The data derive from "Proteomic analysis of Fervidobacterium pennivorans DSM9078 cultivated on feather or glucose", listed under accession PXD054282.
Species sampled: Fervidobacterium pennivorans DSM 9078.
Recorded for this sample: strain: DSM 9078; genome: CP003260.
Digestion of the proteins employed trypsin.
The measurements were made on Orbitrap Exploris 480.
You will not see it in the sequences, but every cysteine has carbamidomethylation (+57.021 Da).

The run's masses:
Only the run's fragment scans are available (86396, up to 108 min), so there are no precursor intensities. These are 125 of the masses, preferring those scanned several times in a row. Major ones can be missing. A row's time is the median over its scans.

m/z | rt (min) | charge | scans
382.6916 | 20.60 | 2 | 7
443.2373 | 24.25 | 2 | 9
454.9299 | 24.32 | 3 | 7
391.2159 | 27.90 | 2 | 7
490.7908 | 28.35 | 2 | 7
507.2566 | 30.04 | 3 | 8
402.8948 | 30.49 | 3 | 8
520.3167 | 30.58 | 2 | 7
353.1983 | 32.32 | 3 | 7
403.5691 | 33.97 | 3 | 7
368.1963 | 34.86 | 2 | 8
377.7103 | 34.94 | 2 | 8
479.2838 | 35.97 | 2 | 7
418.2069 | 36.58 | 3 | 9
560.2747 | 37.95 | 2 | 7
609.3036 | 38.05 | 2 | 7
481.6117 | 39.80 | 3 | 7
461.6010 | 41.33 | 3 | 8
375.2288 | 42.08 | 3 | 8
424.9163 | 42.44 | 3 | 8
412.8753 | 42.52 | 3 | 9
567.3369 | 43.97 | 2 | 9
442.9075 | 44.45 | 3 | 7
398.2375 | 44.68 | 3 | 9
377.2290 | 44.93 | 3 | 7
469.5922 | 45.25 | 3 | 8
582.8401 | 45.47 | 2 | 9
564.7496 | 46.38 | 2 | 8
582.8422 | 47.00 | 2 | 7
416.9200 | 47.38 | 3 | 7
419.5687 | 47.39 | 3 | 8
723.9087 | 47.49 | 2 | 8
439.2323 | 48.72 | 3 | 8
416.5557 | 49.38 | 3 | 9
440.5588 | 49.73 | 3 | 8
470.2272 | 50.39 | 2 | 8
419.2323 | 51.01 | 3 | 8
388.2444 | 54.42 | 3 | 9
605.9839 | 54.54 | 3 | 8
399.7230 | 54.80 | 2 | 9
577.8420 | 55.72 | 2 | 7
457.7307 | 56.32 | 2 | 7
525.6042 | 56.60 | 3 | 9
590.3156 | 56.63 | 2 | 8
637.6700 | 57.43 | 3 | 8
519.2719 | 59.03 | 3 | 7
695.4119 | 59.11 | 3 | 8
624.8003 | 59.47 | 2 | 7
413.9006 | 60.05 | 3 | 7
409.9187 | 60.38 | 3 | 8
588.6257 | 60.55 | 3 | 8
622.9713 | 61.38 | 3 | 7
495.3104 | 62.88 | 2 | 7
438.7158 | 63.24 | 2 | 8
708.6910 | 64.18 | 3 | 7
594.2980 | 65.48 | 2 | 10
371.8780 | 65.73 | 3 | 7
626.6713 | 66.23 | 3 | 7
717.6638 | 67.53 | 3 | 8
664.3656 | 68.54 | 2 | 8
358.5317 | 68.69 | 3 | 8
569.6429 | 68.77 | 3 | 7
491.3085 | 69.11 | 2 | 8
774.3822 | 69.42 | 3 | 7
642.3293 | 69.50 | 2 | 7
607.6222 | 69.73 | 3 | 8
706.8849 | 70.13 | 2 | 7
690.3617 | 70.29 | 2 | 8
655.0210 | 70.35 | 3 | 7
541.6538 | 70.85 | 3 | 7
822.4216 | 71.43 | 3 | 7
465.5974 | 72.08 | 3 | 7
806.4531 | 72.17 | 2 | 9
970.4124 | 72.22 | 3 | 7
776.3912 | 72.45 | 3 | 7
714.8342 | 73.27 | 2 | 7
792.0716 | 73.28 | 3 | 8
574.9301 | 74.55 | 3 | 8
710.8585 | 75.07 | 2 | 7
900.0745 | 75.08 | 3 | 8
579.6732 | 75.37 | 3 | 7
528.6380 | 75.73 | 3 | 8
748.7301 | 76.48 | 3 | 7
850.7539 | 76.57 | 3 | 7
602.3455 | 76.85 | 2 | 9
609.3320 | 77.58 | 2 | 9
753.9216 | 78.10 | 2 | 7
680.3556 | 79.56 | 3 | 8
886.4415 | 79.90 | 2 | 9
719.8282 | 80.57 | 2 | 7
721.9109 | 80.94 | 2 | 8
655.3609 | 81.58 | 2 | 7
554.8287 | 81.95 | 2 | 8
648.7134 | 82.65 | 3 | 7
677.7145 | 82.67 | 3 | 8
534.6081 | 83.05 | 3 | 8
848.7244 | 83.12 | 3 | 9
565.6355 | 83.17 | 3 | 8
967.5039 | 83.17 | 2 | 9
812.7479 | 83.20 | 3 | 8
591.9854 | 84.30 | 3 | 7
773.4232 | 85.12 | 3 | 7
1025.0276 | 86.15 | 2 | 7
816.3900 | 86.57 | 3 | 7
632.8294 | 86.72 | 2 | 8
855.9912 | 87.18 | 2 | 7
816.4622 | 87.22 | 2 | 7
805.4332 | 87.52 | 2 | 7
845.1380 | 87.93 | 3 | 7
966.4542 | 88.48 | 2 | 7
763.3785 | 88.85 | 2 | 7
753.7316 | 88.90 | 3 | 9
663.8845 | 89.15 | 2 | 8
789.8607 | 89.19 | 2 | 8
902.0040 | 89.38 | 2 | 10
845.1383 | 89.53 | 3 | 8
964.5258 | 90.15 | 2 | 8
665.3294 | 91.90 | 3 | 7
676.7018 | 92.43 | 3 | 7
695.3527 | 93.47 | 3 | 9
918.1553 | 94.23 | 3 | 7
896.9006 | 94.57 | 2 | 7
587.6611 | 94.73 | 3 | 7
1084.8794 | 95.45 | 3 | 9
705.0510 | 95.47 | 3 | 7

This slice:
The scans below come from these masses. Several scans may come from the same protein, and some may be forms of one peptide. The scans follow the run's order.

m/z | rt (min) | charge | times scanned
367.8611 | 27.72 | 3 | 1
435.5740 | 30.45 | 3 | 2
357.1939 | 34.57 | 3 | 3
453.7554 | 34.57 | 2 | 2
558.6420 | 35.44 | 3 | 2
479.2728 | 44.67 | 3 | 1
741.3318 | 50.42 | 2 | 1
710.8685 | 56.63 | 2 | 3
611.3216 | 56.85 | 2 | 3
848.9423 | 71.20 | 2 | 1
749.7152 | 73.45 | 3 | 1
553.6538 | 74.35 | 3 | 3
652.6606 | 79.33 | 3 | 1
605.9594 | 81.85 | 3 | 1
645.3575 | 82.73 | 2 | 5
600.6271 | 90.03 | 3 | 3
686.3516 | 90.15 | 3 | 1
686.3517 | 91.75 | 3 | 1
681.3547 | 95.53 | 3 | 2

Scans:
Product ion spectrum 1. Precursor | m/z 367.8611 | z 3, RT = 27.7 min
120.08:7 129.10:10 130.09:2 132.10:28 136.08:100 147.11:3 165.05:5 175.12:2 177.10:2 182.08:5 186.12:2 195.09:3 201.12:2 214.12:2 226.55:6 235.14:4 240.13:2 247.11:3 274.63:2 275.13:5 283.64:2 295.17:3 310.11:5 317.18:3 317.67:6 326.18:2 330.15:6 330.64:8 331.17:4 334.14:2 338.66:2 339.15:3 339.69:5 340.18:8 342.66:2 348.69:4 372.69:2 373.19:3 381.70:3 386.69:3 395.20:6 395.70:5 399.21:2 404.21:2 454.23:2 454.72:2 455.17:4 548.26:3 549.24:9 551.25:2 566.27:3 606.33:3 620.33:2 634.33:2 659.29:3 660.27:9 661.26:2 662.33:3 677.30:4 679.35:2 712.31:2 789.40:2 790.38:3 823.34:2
Sequences that fit:
1) QKHGDIQYL, highly likely
Peaks accounted for:
b2-H2O++: 120.08
y1: 132.10
imm. Y: 136.08
internal-HG: 195.09
b2-NH3: 240.13
b5-H2O++: 274.63
b5-NH3++: 275.13
b5++: 283.64
y2: 295.17
internal-HGD: 310.11
b6-H2O++: 331.17
b6++: 340.18
b7-H2O++: 395.20
b7-NH3++: 395.70
b7++: 404.21
b5-H2O: 548.26
b5-NH3: 549.24
b5: 566.27
b6-NH3: 662.33
b6: 679.35
b7-H2O: 789.40
b7-NH3: 790.38

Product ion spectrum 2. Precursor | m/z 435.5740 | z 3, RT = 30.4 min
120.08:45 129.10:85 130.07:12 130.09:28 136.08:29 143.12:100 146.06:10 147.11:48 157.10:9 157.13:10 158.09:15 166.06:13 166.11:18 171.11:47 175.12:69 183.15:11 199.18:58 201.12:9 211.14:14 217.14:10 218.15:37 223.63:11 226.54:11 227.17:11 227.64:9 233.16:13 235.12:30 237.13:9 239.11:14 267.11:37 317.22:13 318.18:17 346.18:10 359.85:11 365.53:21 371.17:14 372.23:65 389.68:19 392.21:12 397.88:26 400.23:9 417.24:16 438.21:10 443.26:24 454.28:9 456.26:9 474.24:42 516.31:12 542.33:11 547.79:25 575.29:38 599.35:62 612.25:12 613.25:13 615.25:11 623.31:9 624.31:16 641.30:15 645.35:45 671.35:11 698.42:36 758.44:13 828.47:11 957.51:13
Sequences that fit:
1) LPHEFLNHVAK, almost certain
Peaks accounted for:
imm. F: 120.08
y1-H2O: 129.10
y1-NH3: 130.09
y1: 147.11
a2: 183.15
y2-NH3: 201.12
b2: 211.14
y2: 218.15
y4++: 227.64
y3: 317.22
y9+++: 365.53
y10+++: 397.88
y4: 454.28
y9++: 547.79
b5: 624.31
y7: 828.47
y8: 957.51

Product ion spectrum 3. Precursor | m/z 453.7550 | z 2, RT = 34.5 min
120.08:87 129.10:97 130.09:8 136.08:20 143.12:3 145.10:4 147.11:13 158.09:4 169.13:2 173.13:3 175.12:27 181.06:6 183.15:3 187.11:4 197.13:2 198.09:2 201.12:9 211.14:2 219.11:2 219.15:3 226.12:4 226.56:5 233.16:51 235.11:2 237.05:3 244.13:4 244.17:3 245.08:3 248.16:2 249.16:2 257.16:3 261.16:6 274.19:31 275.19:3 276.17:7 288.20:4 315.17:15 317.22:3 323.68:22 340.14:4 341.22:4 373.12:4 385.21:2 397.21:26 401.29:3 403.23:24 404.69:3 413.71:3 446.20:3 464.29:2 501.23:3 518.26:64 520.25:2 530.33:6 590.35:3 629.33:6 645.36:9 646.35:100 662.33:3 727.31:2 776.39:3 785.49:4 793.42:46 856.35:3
Sequences that fit:
1) LFKDEVR, almost certain
Peaks accounted for:
imm. F: 120.08
y1-NH3: 158.09
y1: 175.12
a2: 233.16
b4-NH3++: 244.13
internal-DE: 245.08
y2-NH3: 257.16
b2: 261.16
y2: 274.19
internal-FK: 276.17
y5-NH3++: 315.17
y5++: 323.68
y6++: 397.21
y3: 403.23
y4-NH3: 501.23
y4: 518.26
y5-NH3: 629.33
y5: 646.35
y6-NH3: 776.39
y6: 793.42

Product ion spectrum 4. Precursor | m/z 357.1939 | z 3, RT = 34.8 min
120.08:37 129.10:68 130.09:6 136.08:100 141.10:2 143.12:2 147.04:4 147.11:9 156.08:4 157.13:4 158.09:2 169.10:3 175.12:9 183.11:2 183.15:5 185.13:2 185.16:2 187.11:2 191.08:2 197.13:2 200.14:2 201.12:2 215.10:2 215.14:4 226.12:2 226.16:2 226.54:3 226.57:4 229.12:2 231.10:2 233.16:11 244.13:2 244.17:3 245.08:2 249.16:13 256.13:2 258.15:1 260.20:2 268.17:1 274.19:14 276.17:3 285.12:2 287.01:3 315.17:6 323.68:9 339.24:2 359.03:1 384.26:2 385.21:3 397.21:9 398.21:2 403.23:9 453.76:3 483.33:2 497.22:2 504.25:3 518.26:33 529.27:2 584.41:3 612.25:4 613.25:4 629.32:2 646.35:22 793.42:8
Compared with scan 3, this peptide measures about 163.06 Da heavier. The peaks in common include that scan's y1, y2, y3, y4, y5, y5++, y6 and y6++.
Sequences that fit:
1) YLFKDEVR, almost certain
Peaks accounted for:
imm. F: 120.08
imm. Y: 136.08
y1-NH3: 158.09
y1: 175.12
internal-EV-CO: 201.12
internal-EV: 229.12
internal-KD: 244.13
internal-DE: 245.08
a2: 249.16
y2: 274.19
internal-FK: 276.17
y5-NH3++: 315.17
y5++: 323.68
y6++: 397.21
y3: 403.23
y7++: 453.76
y4: 518.26
y5-NH3: 629.32
y5: 646.35
y6: 793.42

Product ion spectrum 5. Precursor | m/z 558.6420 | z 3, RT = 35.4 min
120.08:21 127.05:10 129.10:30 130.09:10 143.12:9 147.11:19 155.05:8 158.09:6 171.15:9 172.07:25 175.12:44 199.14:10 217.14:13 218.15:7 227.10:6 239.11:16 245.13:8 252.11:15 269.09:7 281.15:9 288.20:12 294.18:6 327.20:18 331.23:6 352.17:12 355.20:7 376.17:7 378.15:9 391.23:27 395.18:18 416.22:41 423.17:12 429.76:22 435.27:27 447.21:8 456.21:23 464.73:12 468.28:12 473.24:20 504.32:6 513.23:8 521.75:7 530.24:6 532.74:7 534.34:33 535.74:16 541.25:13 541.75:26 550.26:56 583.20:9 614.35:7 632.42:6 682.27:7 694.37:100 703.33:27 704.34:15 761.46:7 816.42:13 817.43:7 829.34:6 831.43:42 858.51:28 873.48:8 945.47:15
Sequences that fit:
1) THHNVGGLPEKLPFK, almost certain
Peaks accounted for:
imm. F: 120.08
y1-H2O: 129.10
y1-NH3: 130.09
y1: 147.11
b2: 239.11
y2: 294.18
internal-VGGL: 327.20
b7++: 352.17
internal-PEK: 355.20
b3: 376.17
y3: 391.23
y7++: 429.76
internal-LPEK: 468.28
y4: 504.32
y5: 632.42
b7: 703.33
y6: 761.46
b8: 816.42
y7: 858.51

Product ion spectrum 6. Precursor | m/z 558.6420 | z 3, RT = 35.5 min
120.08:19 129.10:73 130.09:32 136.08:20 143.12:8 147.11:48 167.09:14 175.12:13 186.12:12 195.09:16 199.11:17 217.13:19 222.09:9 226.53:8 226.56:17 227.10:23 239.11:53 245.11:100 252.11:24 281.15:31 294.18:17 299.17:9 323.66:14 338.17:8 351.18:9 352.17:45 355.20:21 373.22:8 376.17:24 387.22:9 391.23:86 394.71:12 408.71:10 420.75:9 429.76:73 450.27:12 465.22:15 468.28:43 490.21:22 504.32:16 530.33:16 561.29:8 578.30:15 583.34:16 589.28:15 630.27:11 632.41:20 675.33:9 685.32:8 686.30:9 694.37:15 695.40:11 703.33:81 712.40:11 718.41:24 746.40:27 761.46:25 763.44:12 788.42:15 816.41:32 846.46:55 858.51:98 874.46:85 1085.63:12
The same precursor as scan 5 and at about the same time. Shared peaks include that scan's y1, y2, y3, y4, y5, y6, y7 and y7++.
Sequences that fit:
1) THHNVGGLPEKLPFK, almost certain
Peaks accounted for:
imm. F: 120.08
y1-H2O: 129.10
y1-NH3: 130.09
y1: 147.11
internal-PE-CO: 199.11
internal-PE: 227.10
b2: 239.11
internal-HN: 252.11
y2: 294.18
b6++: 323.66
internal-HNV: 351.18
b7++: 352.17
internal-PEK: 355.20
y3-H2O: 373.22
b3: 376.17
y3: 391.23
b8++: 408.71
y7-H2O++: 420.75
y7++: 429.76
internal-LPEK: 468.28
b4: 490.21
y4: 504.32
a5: 561.29
b5: 589.28
y5: 632.41
a7: 675.33
b7-H2O: 685.32
b7-NH3: 686.30
b7: 703.33
internal-PEKLPF: 712.40
y13++: 718.41
y6: 761.46
a8: 788.42
b8: 816.41
y7: 858.51
y10: 1085.63

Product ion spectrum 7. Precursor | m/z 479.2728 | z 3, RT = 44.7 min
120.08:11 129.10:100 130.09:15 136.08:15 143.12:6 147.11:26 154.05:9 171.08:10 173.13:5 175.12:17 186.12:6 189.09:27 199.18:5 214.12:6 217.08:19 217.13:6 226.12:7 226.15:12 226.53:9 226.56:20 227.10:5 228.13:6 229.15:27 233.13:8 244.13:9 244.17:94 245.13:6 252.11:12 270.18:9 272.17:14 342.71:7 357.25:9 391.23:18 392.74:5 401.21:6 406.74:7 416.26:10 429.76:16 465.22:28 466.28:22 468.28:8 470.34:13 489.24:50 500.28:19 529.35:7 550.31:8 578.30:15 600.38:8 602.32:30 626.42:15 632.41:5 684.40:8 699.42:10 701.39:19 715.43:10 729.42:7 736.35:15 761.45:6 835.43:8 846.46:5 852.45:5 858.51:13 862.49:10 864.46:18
Relative to scan 5, the neutral mass is about 238.11 Da lighter. Shared peaks include that scan's y1, y3, y5, y6, y7 and y7++. Shifted by that mass: scan 5's b7 to 465.22 (b5 here), b8 to 578.30 (b6 here).
Sequences that fit:
1) HNVGGLPEKLPFK, highly likely
Peaks accounted for:
imm. F: 120.08
y1-H2O: 129.10
y1-NH3: 130.09
y1: 147.11
b2: 252.11
y3: 391.23
y7++: 429.76
b5: 465.22
a6: 550.31
b6: 578.30
y5: 632.41
y6: 761.45
y7: 858.51

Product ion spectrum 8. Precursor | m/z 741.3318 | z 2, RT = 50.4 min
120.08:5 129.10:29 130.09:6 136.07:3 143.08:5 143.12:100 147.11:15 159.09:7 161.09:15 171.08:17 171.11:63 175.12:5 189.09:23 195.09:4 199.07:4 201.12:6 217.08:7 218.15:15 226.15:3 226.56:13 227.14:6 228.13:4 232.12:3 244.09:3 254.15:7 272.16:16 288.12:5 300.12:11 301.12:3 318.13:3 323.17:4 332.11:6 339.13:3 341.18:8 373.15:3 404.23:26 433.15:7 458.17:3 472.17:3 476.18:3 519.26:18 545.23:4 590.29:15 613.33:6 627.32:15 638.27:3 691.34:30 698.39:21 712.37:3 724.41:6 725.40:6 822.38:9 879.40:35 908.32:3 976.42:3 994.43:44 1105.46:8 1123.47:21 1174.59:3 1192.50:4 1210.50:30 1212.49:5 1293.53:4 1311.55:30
Sequences that fit:
1) AVTSEDGMTADWAK, almost certain
Peaks accounted for:
y1-H2O: 129.10
y1-NH3: 130.09
a2: 143.12
y1: 147.11
imm. W: 159.09
internal-TS-CO: 161.09
internal-TS-H2O: 171.08
b2: 171.11
internal-TS: 189.09
internal-SE-H2O: 199.07
y2-NH3: 201.12
internal-SE: 217.08
y2: 218.15
b3-H2O: 254.15
b3: 272.16
internal-TAD: 288.12
internal-TSE-H2O: 300.12
internal-TSE: 318.13
internal-SED: 332.11
b4-H2O: 341.18
internal-ADW: 373.15
y3: 404.23
internal-TSED: 433.15
y4: 519.26
y5: 590.29
y6: 691.34
y7: 822.38
y8: 879.40
y9-H2O: 976.42
y9: 994.43
y10-H2O: 1105.46
y10: 1123.47
y11: 1210.50
y12-H2O: 1293.53
y12: 1311.55

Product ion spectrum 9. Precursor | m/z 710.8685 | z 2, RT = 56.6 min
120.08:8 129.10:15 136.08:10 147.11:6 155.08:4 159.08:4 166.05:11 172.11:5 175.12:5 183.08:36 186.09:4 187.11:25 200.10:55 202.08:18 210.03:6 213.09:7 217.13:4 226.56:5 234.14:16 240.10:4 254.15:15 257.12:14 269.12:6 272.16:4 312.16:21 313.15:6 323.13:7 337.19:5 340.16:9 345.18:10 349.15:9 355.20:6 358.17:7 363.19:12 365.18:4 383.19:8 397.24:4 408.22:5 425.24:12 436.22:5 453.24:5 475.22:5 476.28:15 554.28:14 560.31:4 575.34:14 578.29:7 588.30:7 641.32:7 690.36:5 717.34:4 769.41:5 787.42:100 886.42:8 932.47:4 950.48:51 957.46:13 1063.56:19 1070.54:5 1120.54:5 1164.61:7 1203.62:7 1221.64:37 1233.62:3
Sequences that fit:
1) AQGTLYPDVIESK, almost certain
Peaks accounted for:
y1-H2O: 129.10
imm. Y: 136.08
y1: 147.11
internal-GT: 159.08
a2: 172.11
b2-NH3: 183.08
internal-QG: 186.09
b2: 200.10
internal-PD: 213.09
y2: 234.14
b3-NH3: 240.10
internal-GTL-H2O: 254.15
b3: 257.12
internal-GTL: 272.16
internal-PDV: 312.16
b4-H2O: 340.16
y3-H2O: 345.18
b4: 358.17
y3: 363.19
internal-PDVI: 425.24
b5-H2O: 453.24
internal-YPDV: 475.22
y4: 476.28
internal-PDVIE: 554.28
y5: 575.34
y6: 690.36
y7-H2O: 769.41
y7: 787.42
y8-H2O: 932.47
y8: 950.48
y9: 1063.56
y10: 1164.61
y11-H2O: 1203.62
y11: 1221.64

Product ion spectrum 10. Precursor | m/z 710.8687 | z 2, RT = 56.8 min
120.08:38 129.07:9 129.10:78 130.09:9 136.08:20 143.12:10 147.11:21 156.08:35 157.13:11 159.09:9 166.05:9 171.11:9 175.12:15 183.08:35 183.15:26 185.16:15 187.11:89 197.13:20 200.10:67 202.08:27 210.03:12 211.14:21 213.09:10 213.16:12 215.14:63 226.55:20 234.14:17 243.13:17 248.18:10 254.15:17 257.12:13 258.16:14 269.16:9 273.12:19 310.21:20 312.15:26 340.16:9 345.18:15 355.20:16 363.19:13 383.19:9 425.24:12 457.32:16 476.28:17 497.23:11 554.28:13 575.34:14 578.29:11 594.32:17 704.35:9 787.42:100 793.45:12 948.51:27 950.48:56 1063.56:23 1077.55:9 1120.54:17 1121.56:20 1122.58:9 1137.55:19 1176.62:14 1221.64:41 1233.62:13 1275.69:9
The same precursor as scan 9 and at about the same time. The peaks in common include scan 9's y1, y2, y3, y4, y5, y7, y8 and y11.
Sequences that fit:
1) AQGTLYPDVIESK, almost certain
Peaks accounted for:
y1-H2O: 129.10
y1-NH3: 130.09
imm. Y: 136.08
y1: 147.11
b2-NH3: 183.08
b2: 200.10
y2: 234.14
b3: 257.12
internal-PDV: 312.15
b4-H2O: 340.16
y3-H2O: 345.18
y3: 363.19
internal-PDVI: 425.24
y4: 476.28
internal-PDVIE: 554.28
y5: 575.34
y7: 787.42
y8: 950.48
y11: 1221.64

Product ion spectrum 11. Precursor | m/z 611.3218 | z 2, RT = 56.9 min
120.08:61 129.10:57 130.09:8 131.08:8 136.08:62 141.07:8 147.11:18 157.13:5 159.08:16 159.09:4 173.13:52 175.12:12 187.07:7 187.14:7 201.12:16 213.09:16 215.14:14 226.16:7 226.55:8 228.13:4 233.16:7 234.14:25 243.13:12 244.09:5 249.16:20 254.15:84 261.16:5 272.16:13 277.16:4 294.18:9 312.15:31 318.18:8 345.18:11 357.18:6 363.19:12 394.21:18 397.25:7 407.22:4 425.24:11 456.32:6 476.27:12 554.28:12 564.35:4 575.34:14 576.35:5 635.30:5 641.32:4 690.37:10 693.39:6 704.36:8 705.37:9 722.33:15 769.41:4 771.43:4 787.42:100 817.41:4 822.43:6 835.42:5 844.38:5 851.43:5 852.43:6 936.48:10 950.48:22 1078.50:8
Against scan 9, this peptide measures about 199.09 Da lighter. The peaks in common include scan 9's y1, y2, y3, y4, y5, y6, y7 and y8. Shifted by that mass: that scan's b4 to 159.08 (b2 here).
Sequences that fit:
1) GTLYPDVIESK, almost certain
Peaks accounted for:
y1-H2O: 129.10
y1-NH3: 130.09
a2: 131.08
imm. Y: 136.08
b2-H2O: 141.07
y1: 147.11
b2: 159.08
internal-TL-CO: 187.14
internal-PD: 213.09
internal-TL: 215.14
y2: 234.14
internal-IE: 243.13
internal-LY-CO: 249.16
b3-H2O: 254.15
b3: 272.16
internal-LY: 277.16
internal-PDV: 312.15
y3-H2O: 345.18
y3: 363.19
y7++: 394.21
internal-PDVI: 425.24
y4: 476.27
internal-PDVIE: 554.28
y5: 575.34
internal-PDVIES: 641.32
y6: 690.37
y7-H2O: 769.41
y7: 787.42
y8: 950.48

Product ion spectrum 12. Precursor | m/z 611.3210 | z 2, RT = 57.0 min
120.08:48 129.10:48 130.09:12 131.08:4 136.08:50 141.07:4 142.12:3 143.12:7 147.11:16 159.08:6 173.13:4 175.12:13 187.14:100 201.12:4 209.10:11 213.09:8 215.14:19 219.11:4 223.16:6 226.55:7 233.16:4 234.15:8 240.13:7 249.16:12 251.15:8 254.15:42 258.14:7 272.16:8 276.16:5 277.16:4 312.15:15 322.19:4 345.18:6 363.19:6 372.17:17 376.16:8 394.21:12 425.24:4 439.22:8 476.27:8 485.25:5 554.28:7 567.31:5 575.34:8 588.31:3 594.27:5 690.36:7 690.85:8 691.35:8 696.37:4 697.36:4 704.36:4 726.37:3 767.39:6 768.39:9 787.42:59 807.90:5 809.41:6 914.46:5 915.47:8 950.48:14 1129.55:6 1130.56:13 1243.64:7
Same precursor as scan 11 and at about the same time. The peaks in common include that scan's y2, y3, y4, y5, y6, y7, y7++ and y8.
Sequences that fit:
1) GTLYPDVIESK, almost certain
Peaks accounted for:
y1-H2O: 129.10
y1-NH3: 130.09
a2: 131.08
imm. Y: 136.08
b2-H2O: 141.07
y1: 147.11
b2: 159.08
y2: 234.15
b3-H2O: 254.15
b3: 272.16
internal-PDV: 312.15
y3-H2O: 345.18
y3: 363.19
y7++: 394.21
internal-PDVI: 425.24
y4: 476.27
internal-PDVIE: 554.28
y5: 575.34
y6: 690.36
y7: 787.42
y8: 950.48

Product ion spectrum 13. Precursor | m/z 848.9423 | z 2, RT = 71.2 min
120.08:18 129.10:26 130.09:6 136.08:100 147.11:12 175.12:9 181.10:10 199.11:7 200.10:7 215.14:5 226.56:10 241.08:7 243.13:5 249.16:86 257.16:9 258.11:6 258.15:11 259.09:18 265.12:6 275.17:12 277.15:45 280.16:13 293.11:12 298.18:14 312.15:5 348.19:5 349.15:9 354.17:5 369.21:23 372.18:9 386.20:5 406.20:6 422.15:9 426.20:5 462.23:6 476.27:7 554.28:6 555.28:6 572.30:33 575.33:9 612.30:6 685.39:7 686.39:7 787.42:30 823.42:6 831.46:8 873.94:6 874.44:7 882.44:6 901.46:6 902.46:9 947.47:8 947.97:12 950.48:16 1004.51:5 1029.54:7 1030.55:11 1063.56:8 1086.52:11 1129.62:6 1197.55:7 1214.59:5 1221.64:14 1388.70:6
Compared with scan 10, the neutral mass is about 276.15 Da heavier. Shared peaks include that scan's y1, y4, y7 and y8.
Sequences that fit:
1) YLAQGTLYPDVIESK, almost certain
Peaks accounted for:
y1-H2O: 129.10
y1-NH3: 130.09
imm. Y: 136.08
y1: 147.11
internal-AQ: 200.10
internal-TL: 215.14
internal-IE: 243.13
a2: 249.16
b2: 277.15
internal-PDV: 312.15
b3: 348.19
y4: 476.27
internal-PDVIE: 554.28
y7: 787.42
y8: 950.48
y9: 1063.56

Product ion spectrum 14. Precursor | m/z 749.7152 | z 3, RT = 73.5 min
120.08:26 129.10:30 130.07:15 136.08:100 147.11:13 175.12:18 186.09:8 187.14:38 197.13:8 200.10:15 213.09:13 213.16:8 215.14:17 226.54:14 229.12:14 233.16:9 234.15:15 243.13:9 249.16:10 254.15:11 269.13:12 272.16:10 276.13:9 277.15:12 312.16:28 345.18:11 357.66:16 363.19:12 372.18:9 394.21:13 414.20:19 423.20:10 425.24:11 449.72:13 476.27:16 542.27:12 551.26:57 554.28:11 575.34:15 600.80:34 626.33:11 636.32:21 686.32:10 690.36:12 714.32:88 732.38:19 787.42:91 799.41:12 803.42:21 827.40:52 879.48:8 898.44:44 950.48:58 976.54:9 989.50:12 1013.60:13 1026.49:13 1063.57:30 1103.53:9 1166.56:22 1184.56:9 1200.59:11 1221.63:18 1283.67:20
Compared with scan 13, this peptide measures about 550.25 Da heavier. Shared peaks include that scan's y1, y4, y7, y8 and y9. Moved by the same mass: scan 13's b2 to 827.40 (b7 here), b3 to 898.44 (b8 here).
Sequences that fit:
1) HGDIQYLAQGTLYPDVIESK, almost certain
Peaks accounted for:
y1-H2O: 129.10
imm. Y: 136.08
y1: 147.11
internal-QG: 186.09
internal-TL-CO: 187.14
internal-TL-H2O: 197.13
internal-AQ: 200.10
internal-PD: 213.09
internal-VI: 213.16
internal-TL: 215.14
internal-DI: 229.12
y2: 234.15
internal-IE: 243.13
internal-YL-CO: 249.16
internal-GTL-H2O: 254.15
internal-GTL: 272.16
b5++: 276.13
internal-YL: 277.15
internal-PDV: 312.16
y3-H2O: 345.18
b6++: 357.66
y3: 363.19
y7++: 394.21
b7++: 414.20
b4: 423.20
internal-PDVI: 425.24
b8++: 449.72
y4: 476.27
b10++: 542.27
b5: 551.26
internal-PDVIE: 554.28
y5: 575.34
y6: 690.36
b6: 714.32
y7: 787.42
a7: 799.41
b7: 827.40
b8: 898.44
y8: 950.48
b9: 1026.49
y9: 1063.57
b11-H2O: 1166.56
b11: 1184.56
y11: 1221.63

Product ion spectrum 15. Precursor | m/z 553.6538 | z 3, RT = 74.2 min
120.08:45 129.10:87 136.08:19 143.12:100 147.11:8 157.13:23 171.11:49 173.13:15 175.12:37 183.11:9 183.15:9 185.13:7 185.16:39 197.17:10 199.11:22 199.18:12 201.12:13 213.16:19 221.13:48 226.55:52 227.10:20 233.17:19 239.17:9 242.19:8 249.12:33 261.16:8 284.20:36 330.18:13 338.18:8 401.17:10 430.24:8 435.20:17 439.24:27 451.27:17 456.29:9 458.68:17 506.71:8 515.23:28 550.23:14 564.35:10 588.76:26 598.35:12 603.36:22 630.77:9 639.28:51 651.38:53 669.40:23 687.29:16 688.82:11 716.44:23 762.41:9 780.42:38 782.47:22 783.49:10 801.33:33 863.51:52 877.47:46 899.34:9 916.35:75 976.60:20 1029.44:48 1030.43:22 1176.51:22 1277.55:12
Sequences that fit:
1) ALGKELGLPESILYR, about even
2) ALGKELGLPESIIYR, about even
Peaks accounted for, assuming the first:
imm. Y: 136.08
a2: 157.13
y1: 175.12
b2: 185.13
y2: 338.18
y7-H2O++: 430.24
y7++: 439.24
y3: 451.27
y4: 564.35
y5: 651.38
b7: 669.40
y6-H2O: 762.41
y6: 780.42
b8: 782.47
y7: 877.47
Another precursor seems to contribute: GLLVTFIDNHDMER (3+), giving b2 171.11, b3 284.20, y3 435.20, y4 550.23, y5 687.29, y6 801.33, y7 916.35, y8 1029.44, y9 1176.51, y10 1277.55

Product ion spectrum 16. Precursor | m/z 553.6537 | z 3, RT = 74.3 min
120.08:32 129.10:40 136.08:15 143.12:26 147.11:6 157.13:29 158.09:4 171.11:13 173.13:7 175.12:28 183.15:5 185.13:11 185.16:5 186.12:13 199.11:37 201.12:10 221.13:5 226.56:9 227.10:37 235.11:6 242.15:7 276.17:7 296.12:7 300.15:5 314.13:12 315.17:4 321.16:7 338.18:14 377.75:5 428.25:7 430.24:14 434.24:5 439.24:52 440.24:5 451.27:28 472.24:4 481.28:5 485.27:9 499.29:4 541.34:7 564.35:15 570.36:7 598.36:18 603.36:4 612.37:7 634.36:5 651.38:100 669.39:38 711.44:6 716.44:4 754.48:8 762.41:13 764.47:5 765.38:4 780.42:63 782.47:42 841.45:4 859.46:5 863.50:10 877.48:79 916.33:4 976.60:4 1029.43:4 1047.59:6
Sequences that fit:
1) ALGKELGLPESILYR, about even
2) ALGKELGLPESIIYR, about even
Peaks accounted for, assuming the first:
imm. Y: 136.08
internal-LG-CO: 143.12
a2: 157.13
y1-NH3: 158.09
internal-LG: 171.11
internal-SI-CO: 173.13
y1: 175.12
b2: 185.13
internal-GK: 186.12
internal-PE-CO: 199.11
internal-SI: 201.12
internal-PE: 227.10
b3: 242.15
internal-PES-H2O: 296.12
internal-ELG: 300.15
internal-PES: 314.13
y2-NH3: 321.16
y2: 338.18
internal-LGKE: 428.25
y7-H2O++: 430.24
y3-NH3: 434.24
y7++: 439.24
y3: 451.27
b5-H2O: 481.28
b5: 499.29
y4: 564.35
b6: 612.37
y5: 651.38
b7: 669.39
a8: 754.48
y6-H2O: 762.41
b8-H2O: 764.47
y6: 780.42
b8: 782.47
y7-H2O: 859.46
y7: 877.48
y9: 1047.59

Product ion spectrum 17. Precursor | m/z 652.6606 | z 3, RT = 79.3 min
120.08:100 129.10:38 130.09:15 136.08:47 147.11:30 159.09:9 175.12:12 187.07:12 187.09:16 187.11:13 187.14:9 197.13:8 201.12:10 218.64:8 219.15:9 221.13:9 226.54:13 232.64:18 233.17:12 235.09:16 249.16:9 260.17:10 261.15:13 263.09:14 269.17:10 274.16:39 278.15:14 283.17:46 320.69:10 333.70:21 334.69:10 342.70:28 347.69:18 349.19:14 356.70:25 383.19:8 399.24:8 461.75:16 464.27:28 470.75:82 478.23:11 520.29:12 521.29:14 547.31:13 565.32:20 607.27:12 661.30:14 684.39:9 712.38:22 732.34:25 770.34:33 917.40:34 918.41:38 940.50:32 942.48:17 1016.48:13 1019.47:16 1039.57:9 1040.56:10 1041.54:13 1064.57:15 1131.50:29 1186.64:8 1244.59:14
Sequences that fit:
1) RIGHTFIDVFYEEAMK, almost certain
Peaks accounted for:
imm. F: 120.08
y1-H2O: 129.10
y1-NH3: 130.09
imm. Y: 136.08
y1: 147.11
b4++: 232.64
b5-H2O++: 274.16
y2: 278.15
b5++: 283.17
b6-H2O++: 347.69
y3: 349.19
b6++: 356.70
b8-H2O++: 461.75
b4: 464.27
b8++: 470.75
y4: 478.23
b9++: 520.29
b5-H2O: 547.31
b5: 565.32
y5: 607.27
a6: 684.39
b6: 712.38
y6: 770.34
y7: 917.40
y7 13C: 918.41
b8: 940.50
y8: 1016.48
b9: 1039.57
y9: 1131.50
b10: 1186.64
y10: 1244.59

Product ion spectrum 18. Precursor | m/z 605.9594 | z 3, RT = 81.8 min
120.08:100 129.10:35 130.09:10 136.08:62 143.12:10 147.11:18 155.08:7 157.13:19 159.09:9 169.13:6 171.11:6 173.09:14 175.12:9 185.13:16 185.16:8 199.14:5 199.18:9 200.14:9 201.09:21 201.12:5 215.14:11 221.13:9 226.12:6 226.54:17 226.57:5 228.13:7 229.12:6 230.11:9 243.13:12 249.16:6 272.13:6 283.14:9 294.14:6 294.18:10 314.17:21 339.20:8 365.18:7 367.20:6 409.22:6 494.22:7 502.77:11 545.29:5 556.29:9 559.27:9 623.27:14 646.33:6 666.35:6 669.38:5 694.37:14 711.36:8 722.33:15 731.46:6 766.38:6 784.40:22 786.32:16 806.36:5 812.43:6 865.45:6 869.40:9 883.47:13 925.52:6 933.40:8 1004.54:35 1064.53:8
Sequences that fit:
1) IGHTFIDVFYEEAM(ox)K, almost certain
Peaks accounted for:
imm. F: 120.08
y1-H2O: 129.10
y1-NH3: 130.09
imm. Y: 136.08
a2: 143.12
y1: 147.11
b2: 171.11
y2: 294.14
y3: 365.18
b4: 409.22
y4: 494.22
b5: 556.29
y5: 623.27
b6: 669.38
y6-CH4SO: 722.33
b7-H2O: 766.38
b7: 784.40
b8-H2O: 865.45
y7-CH4SO: 869.40
b8: 883.47
y7: 933.40

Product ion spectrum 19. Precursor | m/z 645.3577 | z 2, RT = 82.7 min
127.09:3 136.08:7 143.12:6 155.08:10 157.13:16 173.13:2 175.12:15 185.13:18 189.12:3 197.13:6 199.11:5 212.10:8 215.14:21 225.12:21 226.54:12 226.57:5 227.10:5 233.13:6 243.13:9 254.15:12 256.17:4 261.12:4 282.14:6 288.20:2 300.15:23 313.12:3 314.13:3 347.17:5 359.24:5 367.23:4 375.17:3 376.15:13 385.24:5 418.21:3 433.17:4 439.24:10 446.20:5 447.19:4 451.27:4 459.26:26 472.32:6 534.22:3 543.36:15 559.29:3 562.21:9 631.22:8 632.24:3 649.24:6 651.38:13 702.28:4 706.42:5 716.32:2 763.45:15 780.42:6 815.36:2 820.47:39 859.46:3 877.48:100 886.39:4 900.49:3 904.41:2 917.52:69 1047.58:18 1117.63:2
Sequences that fit:
1) ELGLPESILYR, about even
2) ELGLPESIIYR, about even
Peaks accounted for, assuming the first:
imm. Y: 136.08
y1: 175.12
a2: 215.14
b2-H2O: 225.12
b2: 243.13
b3-H2O: 282.14
b3: 300.15
internal-PES: 314.13
y7++: 439.24
y3: 451.27
y5: 651.38
y6: 780.42
y7-H2O: 859.46
y7: 877.48
y9: 1047.58

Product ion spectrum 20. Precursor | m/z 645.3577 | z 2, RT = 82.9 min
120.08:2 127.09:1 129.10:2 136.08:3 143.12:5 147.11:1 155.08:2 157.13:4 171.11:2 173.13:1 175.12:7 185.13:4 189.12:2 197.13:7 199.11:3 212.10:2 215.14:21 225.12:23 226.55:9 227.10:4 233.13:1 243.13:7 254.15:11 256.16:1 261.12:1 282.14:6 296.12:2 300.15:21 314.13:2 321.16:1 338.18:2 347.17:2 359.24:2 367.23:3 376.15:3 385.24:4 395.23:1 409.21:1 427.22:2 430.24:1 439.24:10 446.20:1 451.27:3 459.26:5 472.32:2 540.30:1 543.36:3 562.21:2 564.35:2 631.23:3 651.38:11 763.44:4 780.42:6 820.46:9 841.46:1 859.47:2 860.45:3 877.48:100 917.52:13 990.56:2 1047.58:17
Sequences that fit:
1) ELGLPESILYR, about even
2) ELGLPESIIYR, about even
Peaks accounted for, assuming the first:
imm. Y: 136.08
internal-LG-CO: 143.12
internal-LG: 171.11
y1: 175.12
internal-PE-CO: 199.11
a2: 215.14
b2-H2O: 225.12
internal-PE: 227.10
b2: 243.13
b3-H2O: 282.14
internal-PES-H2O: 296.12
b3: 300.15
internal-PES: 314.13
y2-NH3: 321.16
y2: 338.18
b4-H2O: 395.23
internal-LPES: 427.22
y7-H2O++: 430.24
y7++: 439.24
y3: 451.27
internal-PESIL: 540.30
y4: 564.35
y5: 651.38
y6: 780.42
y7-H2O: 859.47
y7-NH3: 860.45
y7: 877.48
y8: 990.56
y9: 1047.58

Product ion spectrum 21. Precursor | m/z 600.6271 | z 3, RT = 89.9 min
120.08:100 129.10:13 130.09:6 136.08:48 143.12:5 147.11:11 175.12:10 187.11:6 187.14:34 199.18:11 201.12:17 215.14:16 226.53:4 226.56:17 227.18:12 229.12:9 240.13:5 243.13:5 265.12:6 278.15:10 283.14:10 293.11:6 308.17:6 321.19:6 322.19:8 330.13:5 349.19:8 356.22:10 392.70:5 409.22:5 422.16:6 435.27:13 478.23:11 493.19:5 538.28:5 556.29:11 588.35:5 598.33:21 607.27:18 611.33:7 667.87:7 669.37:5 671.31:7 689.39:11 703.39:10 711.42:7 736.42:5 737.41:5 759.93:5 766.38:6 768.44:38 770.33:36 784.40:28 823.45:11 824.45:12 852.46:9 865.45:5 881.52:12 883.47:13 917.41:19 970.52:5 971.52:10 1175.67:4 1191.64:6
Against scan 18, this peptide measures about 16.00 Da lighter. The peaks in common include scan 18's b4, b5, b6, b7, b8 and y1. Shifted by that mass: that scan's y2 to 278.15, y3 to 349.19, y4 to 478.23, y5 to 607.27, y7 to 917.41.
Sequences that fit:
1) IGHTFIDVFYEEAMK, almost certain
Peaks accounted for:
imm. F: 120.08
y1-H2O: 129.10
y1-NH3: 130.09
imm. Y: 136.08
a2: 143.12
y1: 147.11
internal-ID-CO: 201.12
internal-ID: 229.12
internal-YE-CO: 265.12
y2: 278.15
internal-YE: 293.11
b3: 308.17
internal-EEA: 330.13
y3: 349.19
b7++: 392.70
b4: 409.22
internal-YEE: 422.16
y4: 478.23
internal-YEEA: 493.19
b5-H2O: 538.28
b5: 556.29
y5: 607.27
b6: 669.37
b7-H2O: 766.38
y6: 770.33
b7: 784.40
b8-H2O: 865.45
b8: 883.47
y7: 917.41

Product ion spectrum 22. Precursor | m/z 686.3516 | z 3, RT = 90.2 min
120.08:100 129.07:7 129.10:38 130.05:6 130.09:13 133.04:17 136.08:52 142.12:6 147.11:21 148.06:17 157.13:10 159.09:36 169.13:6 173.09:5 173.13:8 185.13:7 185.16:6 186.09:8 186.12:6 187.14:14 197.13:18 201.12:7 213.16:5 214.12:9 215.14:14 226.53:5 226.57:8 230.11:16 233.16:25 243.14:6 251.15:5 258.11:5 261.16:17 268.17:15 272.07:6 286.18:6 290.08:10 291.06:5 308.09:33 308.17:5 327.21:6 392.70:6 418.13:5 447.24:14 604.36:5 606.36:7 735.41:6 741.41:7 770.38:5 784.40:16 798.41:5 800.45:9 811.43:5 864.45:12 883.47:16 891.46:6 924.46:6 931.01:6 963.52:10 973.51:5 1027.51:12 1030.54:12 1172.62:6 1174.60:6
Against scan 18, the neutral mass is about 241.18 Da heavier. Shared peaks include scan 18's b7, b8 and y1. Moved by the same mass: scan 18's y3 to 606.36 (y5 here), y4 to 735.41 (y6 here), y5 to 864.45 (y7 here).
Sequences that fit:
1) IGHTFIDVFYEEAM(ox)KLK, almost certain
Peaks accounted for:
imm. F: 120.08
y1-H2O: 129.10
y1-NH3: 130.09
imm. Y: 136.08
y1: 147.11
y4++: 268.17
b7++: 392.70
y5: 606.36
y6: 735.41
b7: 784.40
y7-CH4SO: 800.45
y7: 864.45
b8: 883.47
y8-CH4SO: 963.52
y8: 1027.51
b9: 1030.54

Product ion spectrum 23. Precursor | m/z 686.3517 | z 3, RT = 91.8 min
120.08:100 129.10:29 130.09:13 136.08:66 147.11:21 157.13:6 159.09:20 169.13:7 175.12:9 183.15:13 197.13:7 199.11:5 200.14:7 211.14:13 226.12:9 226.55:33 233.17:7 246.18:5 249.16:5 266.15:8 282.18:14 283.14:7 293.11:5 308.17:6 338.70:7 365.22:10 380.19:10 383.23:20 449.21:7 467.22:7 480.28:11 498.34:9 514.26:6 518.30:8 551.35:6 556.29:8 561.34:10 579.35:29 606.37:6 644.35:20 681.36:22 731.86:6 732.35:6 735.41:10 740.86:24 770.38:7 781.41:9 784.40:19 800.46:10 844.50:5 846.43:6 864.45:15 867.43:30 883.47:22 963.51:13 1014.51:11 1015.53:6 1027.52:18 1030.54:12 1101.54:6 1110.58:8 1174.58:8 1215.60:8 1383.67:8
Same precursor as scan 22, but 2 min later. The peaks in common include scan 22's b7, b8, b9, y1, y5, y6, y7 and y8.
Sequences that fit:
1) IGHTFIDVFYEEAM(ox)KLK, almost certain
Peaks accounted for:
imm. F: 120.08
y1-H2O: 129.10
y1-NH3: 130.09
imm. Y: 136.08
y1: 147.11
b3: 308.17
y8++: 514.26
y4-NH3: 518.30
b5: 556.29
y5: 606.37
y6: 735.41
b7: 784.40
y7-CH4SO: 800.46
y7-H2O: 846.43
y7: 864.45
b8: 883.47
y8-CH4SO: 963.51
y8: 1027.52
b9: 1030.54
y9-CH4SO: 1110.58
y9: 1174.58

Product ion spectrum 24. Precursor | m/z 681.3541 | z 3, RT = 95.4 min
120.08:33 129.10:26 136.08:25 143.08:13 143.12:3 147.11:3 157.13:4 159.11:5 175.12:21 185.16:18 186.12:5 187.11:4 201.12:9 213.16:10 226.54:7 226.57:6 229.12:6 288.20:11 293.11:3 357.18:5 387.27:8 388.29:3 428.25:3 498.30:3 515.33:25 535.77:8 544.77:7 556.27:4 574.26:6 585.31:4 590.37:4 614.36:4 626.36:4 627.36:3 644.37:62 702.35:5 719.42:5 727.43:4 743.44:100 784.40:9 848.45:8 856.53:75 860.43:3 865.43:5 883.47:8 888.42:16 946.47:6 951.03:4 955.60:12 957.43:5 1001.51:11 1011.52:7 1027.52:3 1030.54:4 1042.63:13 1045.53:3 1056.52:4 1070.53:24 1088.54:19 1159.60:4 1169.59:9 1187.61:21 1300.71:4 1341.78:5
Sequences that fit:
1) IGHTFIDVFYEEAMKLK picked at isotope +1, highly likely
Peaks accounted for:
imm. F: 120.08
y1-H2O: 129.10
imm. Y: 136.08
a2: 143.12
y1: 147.11
y3: 388.29
y5: 590.37
y6: 719.42
b7: 784.40
y7: 848.45
b8: 883.47
y8: 1011.52
b9: 1030.54

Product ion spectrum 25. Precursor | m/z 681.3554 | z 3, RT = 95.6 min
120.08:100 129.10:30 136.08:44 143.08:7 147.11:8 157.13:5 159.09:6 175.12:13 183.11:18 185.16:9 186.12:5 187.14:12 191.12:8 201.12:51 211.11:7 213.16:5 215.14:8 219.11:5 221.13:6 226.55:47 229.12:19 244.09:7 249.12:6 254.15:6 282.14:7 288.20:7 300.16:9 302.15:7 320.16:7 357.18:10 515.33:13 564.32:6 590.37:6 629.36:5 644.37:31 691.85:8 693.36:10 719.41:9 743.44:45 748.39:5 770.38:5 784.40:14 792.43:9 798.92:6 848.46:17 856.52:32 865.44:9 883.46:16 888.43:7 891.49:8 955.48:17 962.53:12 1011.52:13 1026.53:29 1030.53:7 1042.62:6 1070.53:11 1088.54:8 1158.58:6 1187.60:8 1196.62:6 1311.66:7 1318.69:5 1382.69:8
Sequences that fit:
1) IGHTFIDVFYEEAMKLK picked at isotope +1, highly likely
Peaks accounted for:
imm. F: 120.08
y1-H2O: 129.10
imm. Y: 136.08
y1: 147.11
y5: 590.37
y6: 719.41
b7: 784.40
y7: 848.46
b8: 883.46
y16-H2O++: 955.48
y8: 1011.52
b9: 1030.53
y9: 1158.58

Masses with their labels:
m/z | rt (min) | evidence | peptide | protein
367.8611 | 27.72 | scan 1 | QKHGDIQYL | guaA
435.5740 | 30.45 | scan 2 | LPHEFLNHVAK | guaA
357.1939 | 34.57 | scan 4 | YLFKDEVR | guaA
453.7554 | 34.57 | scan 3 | LFKDEVR | guaA
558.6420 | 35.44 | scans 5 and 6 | THHNVGGLPEKLPFK | guaA
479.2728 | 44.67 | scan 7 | HNVGGLPEKLPFK | guaA
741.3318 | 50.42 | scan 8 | AVTSEDGMTADWAK | guaA
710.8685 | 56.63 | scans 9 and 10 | AQGTLYPDVIESK | guaA
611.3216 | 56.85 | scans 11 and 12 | GTLYPDVIESK | guaA
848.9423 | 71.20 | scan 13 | YLAQGTLYPDVIESK | guaA
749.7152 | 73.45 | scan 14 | HGDIQYLAQGTLYPDVIESK | guaA
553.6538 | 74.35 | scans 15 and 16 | ALGKELGLPESILYR (I or L uncertain) | guaA
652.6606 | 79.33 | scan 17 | RIGHTFIDVFYEEAMK | guaA
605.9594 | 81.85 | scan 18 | IGHTFIDVFYEEAM(ox)K | guaA
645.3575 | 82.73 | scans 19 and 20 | ELGLPESILYR (I or L uncertain) | guaA
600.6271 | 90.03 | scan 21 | IGHTFIDVFYEEAMK | guaA
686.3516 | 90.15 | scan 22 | IGHTFIDVFYEEAM(ox)KLK | guaA
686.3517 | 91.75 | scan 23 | IGHTFIDVFYEEAM(ox)KLK | guaA
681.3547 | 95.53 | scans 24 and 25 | IGHTFIDVFYEEAMKLK picked at isotope +1 | guaA

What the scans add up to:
- Scans 1, 2, 3, 4, 5, 6, 7, 8, 9, 10, 11, 12, 13, 14, 15, 16, 17, 18, 19, 20, 21, 22, 23, 24 and 25: 16 peptides of GMP synthase [glutamine-hydrolyzing] (guaA, H9UA61). These scans cover residues 296-335, 347-361, 368-390 and 464-488 of its 515 residues.